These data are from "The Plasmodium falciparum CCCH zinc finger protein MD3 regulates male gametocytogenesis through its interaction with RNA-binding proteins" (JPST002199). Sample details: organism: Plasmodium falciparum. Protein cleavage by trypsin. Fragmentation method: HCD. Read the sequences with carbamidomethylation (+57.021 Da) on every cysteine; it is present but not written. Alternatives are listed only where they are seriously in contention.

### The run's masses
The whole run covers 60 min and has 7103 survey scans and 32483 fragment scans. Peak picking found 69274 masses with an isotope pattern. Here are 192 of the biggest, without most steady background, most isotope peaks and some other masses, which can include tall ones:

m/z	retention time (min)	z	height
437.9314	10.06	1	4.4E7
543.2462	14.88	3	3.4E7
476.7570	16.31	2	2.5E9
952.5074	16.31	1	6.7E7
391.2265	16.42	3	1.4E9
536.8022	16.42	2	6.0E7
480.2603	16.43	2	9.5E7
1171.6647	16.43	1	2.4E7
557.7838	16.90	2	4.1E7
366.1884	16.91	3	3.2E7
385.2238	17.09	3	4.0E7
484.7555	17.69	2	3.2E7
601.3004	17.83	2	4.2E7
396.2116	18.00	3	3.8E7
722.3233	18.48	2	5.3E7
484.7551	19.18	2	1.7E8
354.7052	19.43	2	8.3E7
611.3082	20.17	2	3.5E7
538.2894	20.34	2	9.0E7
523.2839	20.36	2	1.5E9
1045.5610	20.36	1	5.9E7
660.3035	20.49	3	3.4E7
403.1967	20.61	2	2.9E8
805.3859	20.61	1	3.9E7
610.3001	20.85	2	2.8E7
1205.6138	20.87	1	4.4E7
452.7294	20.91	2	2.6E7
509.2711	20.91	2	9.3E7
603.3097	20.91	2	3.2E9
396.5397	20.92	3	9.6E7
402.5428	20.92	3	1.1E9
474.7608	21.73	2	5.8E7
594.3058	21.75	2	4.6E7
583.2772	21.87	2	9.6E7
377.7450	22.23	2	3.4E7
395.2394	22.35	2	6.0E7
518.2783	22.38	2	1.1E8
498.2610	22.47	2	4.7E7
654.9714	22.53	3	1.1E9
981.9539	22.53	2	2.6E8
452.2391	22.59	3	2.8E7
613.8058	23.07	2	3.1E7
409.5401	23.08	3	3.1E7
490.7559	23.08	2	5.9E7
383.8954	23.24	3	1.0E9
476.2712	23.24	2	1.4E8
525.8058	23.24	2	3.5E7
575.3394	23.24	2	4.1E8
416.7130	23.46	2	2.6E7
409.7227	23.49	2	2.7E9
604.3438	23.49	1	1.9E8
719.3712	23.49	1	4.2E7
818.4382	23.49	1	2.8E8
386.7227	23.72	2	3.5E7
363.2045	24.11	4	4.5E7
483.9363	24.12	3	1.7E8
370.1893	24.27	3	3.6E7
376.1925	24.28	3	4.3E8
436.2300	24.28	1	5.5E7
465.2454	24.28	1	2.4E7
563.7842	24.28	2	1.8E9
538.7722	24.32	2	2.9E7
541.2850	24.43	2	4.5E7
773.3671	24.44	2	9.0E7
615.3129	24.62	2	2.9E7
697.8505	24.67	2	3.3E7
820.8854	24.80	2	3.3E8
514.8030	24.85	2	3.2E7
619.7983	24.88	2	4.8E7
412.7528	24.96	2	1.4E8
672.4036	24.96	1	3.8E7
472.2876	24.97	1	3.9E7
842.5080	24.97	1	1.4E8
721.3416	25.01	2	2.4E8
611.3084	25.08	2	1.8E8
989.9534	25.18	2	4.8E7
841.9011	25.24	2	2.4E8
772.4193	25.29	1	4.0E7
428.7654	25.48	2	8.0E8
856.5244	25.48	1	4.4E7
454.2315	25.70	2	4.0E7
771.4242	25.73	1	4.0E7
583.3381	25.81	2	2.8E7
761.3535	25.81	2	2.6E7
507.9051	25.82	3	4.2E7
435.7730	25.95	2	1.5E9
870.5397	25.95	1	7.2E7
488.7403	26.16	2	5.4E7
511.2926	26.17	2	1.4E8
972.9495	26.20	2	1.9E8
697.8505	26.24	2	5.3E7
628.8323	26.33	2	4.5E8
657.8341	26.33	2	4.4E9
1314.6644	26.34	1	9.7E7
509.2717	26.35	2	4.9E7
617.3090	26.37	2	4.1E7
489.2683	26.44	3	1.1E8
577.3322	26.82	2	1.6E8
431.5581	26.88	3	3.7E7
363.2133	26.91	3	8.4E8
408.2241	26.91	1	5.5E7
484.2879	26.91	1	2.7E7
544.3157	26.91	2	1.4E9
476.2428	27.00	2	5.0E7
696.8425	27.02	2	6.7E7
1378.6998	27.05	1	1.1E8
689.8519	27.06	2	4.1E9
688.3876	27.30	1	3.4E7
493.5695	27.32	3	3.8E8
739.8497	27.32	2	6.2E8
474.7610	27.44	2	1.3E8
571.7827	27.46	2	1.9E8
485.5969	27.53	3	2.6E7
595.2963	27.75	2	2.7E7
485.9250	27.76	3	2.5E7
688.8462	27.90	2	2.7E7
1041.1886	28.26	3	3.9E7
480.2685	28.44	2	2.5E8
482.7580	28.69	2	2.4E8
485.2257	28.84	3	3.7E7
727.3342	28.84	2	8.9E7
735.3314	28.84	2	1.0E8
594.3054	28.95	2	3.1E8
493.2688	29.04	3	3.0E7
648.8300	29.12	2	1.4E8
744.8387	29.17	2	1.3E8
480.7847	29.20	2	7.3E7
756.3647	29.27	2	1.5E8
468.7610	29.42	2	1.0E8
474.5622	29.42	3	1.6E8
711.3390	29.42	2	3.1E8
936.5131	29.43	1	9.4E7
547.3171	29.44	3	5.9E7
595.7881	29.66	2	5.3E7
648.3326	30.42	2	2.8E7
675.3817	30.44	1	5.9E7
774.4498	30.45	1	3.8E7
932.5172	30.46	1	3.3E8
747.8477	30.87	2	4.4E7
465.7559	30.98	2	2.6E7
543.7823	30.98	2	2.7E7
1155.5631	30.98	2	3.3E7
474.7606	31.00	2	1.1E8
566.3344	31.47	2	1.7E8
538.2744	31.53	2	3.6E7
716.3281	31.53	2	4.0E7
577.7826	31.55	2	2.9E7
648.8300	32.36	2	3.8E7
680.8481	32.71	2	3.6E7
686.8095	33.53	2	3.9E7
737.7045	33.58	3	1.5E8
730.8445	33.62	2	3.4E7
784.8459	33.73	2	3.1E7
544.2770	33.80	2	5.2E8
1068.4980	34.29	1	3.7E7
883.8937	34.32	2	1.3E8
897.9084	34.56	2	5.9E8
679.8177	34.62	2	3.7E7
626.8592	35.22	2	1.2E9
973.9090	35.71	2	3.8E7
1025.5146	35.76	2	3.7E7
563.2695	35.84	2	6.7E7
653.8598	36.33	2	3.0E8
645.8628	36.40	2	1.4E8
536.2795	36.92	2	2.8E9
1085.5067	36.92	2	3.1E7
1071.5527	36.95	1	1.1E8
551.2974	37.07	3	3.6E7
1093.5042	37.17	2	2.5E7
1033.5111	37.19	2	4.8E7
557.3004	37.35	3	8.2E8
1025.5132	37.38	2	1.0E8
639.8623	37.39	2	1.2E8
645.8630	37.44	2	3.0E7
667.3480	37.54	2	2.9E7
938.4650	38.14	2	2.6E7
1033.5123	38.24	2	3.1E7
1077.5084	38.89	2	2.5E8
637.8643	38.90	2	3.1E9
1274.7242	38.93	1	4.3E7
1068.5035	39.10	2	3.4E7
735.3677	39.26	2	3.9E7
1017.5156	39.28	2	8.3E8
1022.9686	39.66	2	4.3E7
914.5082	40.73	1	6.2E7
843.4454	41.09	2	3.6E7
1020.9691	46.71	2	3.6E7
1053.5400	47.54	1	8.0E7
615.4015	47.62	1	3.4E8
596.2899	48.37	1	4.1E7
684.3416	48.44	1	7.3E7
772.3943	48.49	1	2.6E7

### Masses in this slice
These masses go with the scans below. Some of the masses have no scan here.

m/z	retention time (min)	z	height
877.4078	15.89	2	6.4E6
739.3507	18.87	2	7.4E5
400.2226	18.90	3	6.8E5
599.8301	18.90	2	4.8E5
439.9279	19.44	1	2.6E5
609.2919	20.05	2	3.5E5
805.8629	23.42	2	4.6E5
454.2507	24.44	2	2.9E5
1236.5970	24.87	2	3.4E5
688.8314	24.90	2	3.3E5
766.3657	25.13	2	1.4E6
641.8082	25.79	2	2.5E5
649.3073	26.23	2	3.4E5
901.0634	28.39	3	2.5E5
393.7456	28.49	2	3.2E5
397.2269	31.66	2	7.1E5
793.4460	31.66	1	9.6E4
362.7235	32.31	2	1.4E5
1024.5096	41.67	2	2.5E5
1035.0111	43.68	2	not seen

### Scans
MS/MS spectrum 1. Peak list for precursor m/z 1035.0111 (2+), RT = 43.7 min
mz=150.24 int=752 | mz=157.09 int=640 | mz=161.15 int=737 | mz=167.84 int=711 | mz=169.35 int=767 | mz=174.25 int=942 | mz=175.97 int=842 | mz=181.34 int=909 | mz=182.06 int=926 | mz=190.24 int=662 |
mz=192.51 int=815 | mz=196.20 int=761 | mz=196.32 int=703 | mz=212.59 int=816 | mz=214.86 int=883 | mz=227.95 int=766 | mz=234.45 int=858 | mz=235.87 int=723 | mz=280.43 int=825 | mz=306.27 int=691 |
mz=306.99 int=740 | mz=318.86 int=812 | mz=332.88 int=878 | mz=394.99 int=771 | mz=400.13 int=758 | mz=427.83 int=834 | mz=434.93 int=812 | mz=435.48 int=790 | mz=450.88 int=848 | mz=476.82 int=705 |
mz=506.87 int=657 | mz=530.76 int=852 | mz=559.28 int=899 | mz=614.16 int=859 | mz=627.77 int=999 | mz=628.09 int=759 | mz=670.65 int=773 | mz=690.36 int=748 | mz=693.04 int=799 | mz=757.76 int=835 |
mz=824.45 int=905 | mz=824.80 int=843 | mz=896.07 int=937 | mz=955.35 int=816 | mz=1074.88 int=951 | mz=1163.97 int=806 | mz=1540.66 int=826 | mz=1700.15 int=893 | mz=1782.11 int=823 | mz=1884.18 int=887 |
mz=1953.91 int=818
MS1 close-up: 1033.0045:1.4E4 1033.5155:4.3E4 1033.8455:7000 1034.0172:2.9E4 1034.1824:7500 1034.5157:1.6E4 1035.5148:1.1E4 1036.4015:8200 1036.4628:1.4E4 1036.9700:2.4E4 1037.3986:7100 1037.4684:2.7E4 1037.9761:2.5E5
Ions assigned: none made
Matches: unknown

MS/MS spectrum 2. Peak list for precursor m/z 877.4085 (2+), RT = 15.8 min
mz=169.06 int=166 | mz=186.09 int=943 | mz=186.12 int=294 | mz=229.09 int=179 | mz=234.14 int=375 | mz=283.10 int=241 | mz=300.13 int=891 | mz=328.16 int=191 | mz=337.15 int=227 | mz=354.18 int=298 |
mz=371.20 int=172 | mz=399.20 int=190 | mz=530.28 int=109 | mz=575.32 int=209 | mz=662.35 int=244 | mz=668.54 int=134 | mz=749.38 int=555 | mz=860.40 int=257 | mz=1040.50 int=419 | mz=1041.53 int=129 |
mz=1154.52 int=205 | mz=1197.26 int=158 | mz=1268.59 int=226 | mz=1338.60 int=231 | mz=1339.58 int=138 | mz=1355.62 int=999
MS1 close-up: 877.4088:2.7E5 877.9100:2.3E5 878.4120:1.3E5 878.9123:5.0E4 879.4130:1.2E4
Ions assigned:
234.14	y2 +SK
575.32	y5 +NNI
662.35	y6 +S
749.38	y7 +S
1040.50	y9 +YQ
1268.59	y11 +NN
1355.62	y12 +S
186.09	b2 +AN
300.13	b3 +N
399.20	b4 +V
860.40	y8-17
1338.60	y12-17
169.06	b2-17
283.10	b3-17
371.20	a4
229.09	internal NN
328.16	internal NNV
Matches:
1) ANNVSNNYQSSNNISK (99%)

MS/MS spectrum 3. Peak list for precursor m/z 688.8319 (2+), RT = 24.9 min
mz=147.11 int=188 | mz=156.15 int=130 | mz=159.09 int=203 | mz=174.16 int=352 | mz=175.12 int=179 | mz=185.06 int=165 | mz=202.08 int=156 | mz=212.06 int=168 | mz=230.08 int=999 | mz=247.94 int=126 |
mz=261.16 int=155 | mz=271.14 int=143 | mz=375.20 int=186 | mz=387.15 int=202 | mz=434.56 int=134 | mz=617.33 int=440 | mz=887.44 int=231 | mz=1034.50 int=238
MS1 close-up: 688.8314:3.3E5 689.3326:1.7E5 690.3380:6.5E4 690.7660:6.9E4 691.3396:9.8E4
Ions assigned:
147.11	y1 +K
261.16	y2 +N
375.20	y3 +N
887.44	y8
1034.50	y9 +F
230.08	b2 +DN
212.06	b2-18
202.08	a2
Matches:
1) DNIFNGNNLNNK (99%)

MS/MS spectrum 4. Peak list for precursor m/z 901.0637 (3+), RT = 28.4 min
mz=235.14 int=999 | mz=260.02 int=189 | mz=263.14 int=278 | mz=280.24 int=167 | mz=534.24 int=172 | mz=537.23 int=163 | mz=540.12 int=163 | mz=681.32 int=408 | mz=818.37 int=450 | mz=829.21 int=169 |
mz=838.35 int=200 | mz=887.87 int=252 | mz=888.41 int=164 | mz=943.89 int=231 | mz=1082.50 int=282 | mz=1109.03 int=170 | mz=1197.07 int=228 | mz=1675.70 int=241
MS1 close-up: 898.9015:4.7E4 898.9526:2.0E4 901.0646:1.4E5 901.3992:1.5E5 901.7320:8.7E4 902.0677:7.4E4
Ions assigned:
534.24	y4
681.32	y5 +F
818.37	y6 +H
1082.50	y8 +TY
1675.70	y13
838.35	y13^2
887.87	y14^2 +V
263.14	b2 +YV
235.14	a2
Matches:
1) YVTGTNYQVSNYNDTYHFNNMR (90%)

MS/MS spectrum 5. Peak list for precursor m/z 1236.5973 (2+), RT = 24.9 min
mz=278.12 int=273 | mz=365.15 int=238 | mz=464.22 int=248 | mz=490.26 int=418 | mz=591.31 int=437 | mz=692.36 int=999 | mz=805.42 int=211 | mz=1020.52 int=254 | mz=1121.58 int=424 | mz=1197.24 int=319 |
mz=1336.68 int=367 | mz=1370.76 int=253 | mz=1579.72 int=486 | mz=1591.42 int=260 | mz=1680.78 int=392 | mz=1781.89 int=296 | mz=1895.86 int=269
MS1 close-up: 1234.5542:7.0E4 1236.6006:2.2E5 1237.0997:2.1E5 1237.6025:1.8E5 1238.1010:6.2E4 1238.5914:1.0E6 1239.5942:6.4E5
Ions assigned:
490.26	y4
591.31	y5 +T
692.36	y6 +T
1020.52	y9 +TNI
1121.58	y10 +T
1336.68	y12 +NT
1680.78	y15 +TNE
1895.86	y17 +NT
464.22	b4
278.12	internal YN
Matches:
1) VSYNLNTTNENTTTNITTTQNK (90%)

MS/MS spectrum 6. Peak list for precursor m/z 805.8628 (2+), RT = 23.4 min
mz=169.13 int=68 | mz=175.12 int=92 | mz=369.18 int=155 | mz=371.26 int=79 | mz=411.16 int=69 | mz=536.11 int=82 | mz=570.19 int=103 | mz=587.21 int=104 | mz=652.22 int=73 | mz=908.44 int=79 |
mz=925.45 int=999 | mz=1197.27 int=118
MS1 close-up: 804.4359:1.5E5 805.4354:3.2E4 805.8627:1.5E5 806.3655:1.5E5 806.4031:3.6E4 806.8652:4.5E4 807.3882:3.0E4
Ions assigned:
175.12	y1 +R
925.45	y7
587.21	b5
908.44	y7-17
570.19	b5-17
Matches:
1) DENNNVPYNYNVR (90%)

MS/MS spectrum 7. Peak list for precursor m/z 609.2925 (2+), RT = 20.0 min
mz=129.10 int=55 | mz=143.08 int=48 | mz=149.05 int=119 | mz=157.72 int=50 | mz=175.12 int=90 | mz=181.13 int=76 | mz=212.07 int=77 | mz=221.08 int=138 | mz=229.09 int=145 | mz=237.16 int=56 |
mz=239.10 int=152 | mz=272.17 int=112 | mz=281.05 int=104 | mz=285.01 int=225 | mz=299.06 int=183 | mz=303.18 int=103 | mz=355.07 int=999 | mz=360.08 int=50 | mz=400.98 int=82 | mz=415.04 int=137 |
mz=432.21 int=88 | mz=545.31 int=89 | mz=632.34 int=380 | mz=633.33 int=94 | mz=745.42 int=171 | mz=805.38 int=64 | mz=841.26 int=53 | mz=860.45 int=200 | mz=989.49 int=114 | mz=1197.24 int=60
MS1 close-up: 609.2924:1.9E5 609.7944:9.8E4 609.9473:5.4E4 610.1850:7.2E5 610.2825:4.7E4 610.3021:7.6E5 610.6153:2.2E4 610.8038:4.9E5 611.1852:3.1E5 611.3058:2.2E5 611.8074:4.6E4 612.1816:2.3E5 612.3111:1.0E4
Ions assigned:
175.12	y1 +R
303.18	y2 +Q
432.21	y3 +E
545.31	y4 +I
632.34	y5 +S
745.42	y6 +I
860.45	y7 +D
989.49	y8 +E
229.09	b2 +NN
212.07	b2-17
Matches:
1) NNEDISIEQR (99%)

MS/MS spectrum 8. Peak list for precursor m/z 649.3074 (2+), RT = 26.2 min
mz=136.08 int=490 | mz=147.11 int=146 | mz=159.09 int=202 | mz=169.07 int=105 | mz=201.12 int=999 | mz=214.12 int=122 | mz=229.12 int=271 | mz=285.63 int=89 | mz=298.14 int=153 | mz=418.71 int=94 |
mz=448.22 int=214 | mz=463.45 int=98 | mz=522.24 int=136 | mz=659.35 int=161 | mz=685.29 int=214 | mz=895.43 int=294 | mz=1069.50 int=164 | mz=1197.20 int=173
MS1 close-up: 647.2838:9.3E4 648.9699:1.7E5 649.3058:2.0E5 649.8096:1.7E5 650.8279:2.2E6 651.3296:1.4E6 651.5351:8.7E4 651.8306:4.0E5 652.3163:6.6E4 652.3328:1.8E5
Ions assigned:
147.11	y1 +K
522.24	y4 +CNT
685.29	y5 +Y
895.43	y7 +PL
448.22	y7^2
1069.50	y9 +SS
229.12	b2 +DL
298.14	b3-18
201.12	a2
136.08	immonium Y
Matches:
1) DLSSPLYCNTK (99%)

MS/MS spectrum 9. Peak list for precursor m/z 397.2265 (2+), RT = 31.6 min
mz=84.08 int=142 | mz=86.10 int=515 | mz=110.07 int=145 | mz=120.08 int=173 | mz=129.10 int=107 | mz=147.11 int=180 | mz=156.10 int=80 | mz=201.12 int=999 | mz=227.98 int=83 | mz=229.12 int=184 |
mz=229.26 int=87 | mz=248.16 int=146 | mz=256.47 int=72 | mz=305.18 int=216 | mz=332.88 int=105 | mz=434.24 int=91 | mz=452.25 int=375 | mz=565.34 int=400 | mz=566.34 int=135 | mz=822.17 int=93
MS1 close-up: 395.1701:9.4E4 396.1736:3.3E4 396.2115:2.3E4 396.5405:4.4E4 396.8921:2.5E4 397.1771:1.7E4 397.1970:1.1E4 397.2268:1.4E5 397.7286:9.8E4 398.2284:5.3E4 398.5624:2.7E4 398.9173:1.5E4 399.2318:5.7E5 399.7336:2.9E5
Ions assigned:
147.11	y1 +K
248.16	y2 +T
305.18	y3 +G
452.25	y4 +F
565.34	y5 +L
229.12	b2 +DL
129.10	y1-18
434.24	y4-18
201.12	a2
84.08	immonium K-17
86.10	immonium L/I
120.08	immonium F
Matches:
1) DLLFGTK (99%)

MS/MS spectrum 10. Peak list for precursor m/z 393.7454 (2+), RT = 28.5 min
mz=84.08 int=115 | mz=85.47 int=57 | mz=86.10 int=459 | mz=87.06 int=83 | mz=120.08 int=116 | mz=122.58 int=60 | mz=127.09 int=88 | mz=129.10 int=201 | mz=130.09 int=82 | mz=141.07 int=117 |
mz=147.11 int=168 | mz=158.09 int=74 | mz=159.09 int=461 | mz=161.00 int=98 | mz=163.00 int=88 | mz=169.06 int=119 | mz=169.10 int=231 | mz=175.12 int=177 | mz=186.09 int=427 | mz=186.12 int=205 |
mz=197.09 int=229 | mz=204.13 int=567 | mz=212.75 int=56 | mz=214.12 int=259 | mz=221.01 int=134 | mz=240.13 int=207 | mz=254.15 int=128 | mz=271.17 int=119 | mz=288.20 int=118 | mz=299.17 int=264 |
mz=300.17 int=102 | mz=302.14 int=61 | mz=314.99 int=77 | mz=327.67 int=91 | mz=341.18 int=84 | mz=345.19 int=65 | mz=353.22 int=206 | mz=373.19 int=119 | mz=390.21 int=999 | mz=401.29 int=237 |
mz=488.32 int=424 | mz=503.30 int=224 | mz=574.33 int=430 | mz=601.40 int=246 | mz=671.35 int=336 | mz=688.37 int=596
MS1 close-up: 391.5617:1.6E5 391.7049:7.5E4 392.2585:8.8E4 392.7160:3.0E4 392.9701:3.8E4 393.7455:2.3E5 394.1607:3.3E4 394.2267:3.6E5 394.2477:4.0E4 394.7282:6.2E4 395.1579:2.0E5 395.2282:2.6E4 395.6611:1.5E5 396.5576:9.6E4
Ions assigned: none made
Matches: no reliable match

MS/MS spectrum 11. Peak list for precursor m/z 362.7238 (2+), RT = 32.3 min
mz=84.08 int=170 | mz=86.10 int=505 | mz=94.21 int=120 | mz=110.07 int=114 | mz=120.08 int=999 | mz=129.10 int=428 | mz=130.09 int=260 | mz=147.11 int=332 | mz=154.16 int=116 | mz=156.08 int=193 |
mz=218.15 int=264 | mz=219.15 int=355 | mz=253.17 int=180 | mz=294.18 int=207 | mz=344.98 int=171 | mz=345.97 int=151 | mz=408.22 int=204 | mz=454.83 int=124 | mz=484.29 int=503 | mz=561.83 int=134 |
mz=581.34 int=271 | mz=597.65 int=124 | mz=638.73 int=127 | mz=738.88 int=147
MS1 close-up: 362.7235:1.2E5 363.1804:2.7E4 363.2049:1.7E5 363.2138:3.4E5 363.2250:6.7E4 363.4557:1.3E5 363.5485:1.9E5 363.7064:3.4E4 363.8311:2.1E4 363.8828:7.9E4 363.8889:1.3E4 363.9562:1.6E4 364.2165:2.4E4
Ions assigned: none made
Matches: no reliable match

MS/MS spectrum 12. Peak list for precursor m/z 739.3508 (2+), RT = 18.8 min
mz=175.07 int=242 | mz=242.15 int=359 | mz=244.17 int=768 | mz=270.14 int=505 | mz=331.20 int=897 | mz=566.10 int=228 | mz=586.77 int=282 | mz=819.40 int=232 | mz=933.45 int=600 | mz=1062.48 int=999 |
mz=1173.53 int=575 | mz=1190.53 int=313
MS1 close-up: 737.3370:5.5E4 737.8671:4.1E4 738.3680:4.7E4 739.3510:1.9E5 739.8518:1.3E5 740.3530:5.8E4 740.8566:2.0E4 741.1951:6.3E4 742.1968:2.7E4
Ions assigned:
244.17	y2 +PK
331.20	y3 +S
819.40	y7
933.45	y8 +N
1062.48	y9 +E
1190.53	y10 +Q
175.07	b2 +SS
1173.53	y10-17
586.77	y10-18^2
270.14	b3-18
242.15	internal IQ
Matches:
1) SSIQENNTCISPK (99%)

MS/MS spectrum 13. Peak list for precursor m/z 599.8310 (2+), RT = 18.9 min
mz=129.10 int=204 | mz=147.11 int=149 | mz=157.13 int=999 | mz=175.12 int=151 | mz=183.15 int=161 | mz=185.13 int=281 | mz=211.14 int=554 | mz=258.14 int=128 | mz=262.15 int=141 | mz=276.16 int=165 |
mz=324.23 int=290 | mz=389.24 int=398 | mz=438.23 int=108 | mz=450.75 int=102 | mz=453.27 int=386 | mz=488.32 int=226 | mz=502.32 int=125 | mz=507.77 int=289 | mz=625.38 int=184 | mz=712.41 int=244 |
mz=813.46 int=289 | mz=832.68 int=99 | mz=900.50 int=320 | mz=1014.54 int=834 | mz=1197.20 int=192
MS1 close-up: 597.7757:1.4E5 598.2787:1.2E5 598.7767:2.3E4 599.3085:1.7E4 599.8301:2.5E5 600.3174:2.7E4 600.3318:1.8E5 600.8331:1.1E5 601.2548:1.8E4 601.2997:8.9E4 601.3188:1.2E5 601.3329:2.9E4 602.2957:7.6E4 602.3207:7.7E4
Ions assigned:
175.12	y1 +R
262.15	y2 +S
488.32	y4 +II
625.38	y5 +H
712.41	y6 +S
813.46	y7 +T
900.50	y8 +S
450.75	y8^2
1014.54	y9 +N
507.77	y9^2
185.13	b2 +AI
157.13	a2
Matches:
1) AINSTSHIISR (99%)

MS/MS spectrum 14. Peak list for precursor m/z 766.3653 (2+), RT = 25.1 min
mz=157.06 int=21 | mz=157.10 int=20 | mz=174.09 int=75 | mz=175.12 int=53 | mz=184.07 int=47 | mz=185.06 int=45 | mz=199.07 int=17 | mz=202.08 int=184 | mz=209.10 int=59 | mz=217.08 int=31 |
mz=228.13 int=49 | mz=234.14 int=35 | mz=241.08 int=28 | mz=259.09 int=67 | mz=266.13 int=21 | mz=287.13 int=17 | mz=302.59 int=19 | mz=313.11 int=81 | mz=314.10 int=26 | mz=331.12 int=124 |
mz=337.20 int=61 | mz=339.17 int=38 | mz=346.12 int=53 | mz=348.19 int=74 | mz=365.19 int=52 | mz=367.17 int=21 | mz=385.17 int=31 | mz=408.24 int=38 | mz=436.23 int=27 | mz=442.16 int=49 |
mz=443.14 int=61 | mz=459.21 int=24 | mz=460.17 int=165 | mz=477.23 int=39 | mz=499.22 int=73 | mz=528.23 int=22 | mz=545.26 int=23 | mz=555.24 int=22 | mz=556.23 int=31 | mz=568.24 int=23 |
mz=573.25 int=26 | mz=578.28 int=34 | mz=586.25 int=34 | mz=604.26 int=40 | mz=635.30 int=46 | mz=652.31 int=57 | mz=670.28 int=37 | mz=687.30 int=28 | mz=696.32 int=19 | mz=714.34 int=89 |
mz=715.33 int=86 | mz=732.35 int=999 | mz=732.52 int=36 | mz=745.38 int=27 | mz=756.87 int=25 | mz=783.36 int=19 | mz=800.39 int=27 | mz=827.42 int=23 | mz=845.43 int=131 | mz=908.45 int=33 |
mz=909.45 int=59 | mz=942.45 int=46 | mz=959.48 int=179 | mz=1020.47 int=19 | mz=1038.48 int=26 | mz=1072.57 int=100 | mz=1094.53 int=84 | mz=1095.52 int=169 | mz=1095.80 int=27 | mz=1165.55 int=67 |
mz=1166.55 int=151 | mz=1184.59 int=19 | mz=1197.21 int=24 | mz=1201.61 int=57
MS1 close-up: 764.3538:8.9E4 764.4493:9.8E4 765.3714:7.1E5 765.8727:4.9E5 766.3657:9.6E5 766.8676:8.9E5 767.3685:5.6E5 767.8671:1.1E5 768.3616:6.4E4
Ions assigned:
234.14	y2 +SK
348.19	y3 +N
477.23	y4 +E
578.28	y5 +T
635.30	y6 +G
732.35	y7 +P
845.43	y8 +L
959.48	y9 +N
1072.57	y10 +I
1201.61	y11 +E
202.08	b2 +NS
331.12	b3 +E
460.17	b4 +E
573.25	b5 +I
687.30	b6 +N
800.39	b7 +L
459.21	y4-18
714.34	y7-18
715.33	y7-17
827.42	y8-18
942.45	y9-17
1184.59	y11-17
184.07	b2-18
185.06	b2-17
313.11	b3-18
314.10	b3-17
442.16	b4-18
443.14	b4-17
555.24	b5-18
556.23	b5-17
783.36	b7-17
1038.48	b10-17
1166.55	b11-18
174.09	a2
545.26	a5
199.07	internal SE-18
217.08	internal SE
228.13	internal IN
241.08	internal EE-18
259.09	internal EE
346.12	internal SEE
385.17	internal PGTE
499.22	internal PGTEN
586.25	internal PGTENS
Matches:
1) NSEEINLPGTENSK (99%)

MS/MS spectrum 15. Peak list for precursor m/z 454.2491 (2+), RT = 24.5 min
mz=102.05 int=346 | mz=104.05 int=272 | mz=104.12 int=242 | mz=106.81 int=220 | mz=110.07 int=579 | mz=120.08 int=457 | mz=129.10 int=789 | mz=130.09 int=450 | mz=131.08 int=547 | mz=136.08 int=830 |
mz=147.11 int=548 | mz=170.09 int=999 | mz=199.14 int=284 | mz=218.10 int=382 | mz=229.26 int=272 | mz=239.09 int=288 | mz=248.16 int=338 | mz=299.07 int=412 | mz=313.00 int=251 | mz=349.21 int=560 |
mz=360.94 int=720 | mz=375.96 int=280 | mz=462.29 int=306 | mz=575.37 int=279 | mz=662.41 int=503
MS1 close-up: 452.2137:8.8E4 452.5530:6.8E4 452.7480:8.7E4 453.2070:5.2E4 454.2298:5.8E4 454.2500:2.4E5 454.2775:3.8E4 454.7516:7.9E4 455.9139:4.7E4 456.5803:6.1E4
Ions assigned:
147.11	y1 +K
248.16	y2 +T
349.21	y3 +T
462.29	y4 +I
575.37	y5 +I
662.41	y6 +S
129.10	y1-18
130.09	y1-17
218.10	a2
104.05	immonium M
Matches:
1) NMSIITTK (99%)

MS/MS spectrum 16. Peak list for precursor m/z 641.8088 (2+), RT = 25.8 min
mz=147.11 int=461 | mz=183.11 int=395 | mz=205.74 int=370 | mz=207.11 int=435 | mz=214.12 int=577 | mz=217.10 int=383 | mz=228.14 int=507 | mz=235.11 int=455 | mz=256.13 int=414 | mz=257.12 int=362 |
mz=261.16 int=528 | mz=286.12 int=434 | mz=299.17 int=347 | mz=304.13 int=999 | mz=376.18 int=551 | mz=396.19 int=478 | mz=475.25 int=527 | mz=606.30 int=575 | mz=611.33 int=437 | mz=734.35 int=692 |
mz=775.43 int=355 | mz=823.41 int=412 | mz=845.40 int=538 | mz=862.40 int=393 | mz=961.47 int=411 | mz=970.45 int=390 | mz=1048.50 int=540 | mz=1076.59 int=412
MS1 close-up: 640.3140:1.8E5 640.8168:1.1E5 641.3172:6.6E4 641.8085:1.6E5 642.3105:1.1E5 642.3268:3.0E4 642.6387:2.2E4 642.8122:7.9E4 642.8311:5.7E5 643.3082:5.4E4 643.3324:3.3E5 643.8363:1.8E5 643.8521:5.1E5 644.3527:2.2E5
Ions assigned:
147.11	y1 +K
261.16	y2 +N
376.18	y3 +D
475.25	y4 +V
606.30	y5 +M
734.35	y6 +Q
862.40	y7 +Q
961.47	y8 +V
1048.50	y9 +S
235.11	b2 +FS
845.40	y7-17
217.10	b2-18
304.13	b3-18
207.11	a2
257.12	internal QQ
Matches:
1) FSSVQQMVDNK (99%)

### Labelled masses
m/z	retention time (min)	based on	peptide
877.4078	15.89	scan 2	ANNVSNNYQSSNNISK
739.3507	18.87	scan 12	SSIQENNTCISPK
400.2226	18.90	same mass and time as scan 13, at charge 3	AINSTSHIISR
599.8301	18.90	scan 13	AINSTSHIISR
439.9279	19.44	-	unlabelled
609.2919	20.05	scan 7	NNEDISIEQR
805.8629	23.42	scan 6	DENNNVPYNYNVR
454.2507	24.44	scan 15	NMSIITTK
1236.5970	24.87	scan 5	VSYNLNTTNENTTTNITTTQNK
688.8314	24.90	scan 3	DNIFNGNNLNNK
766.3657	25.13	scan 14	NSEEINLPGTENSK
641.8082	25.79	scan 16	FSSVQQMVDNK
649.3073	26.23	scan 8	DLSSPLYCNTK
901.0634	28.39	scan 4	YVTGTNYQVSNYNDTYHFNNMR
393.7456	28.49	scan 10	unlabelled
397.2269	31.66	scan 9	DLLFGTK
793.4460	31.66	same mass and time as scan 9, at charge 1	DLLFGTK
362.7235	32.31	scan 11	unlabelled
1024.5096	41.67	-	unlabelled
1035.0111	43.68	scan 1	unlabelled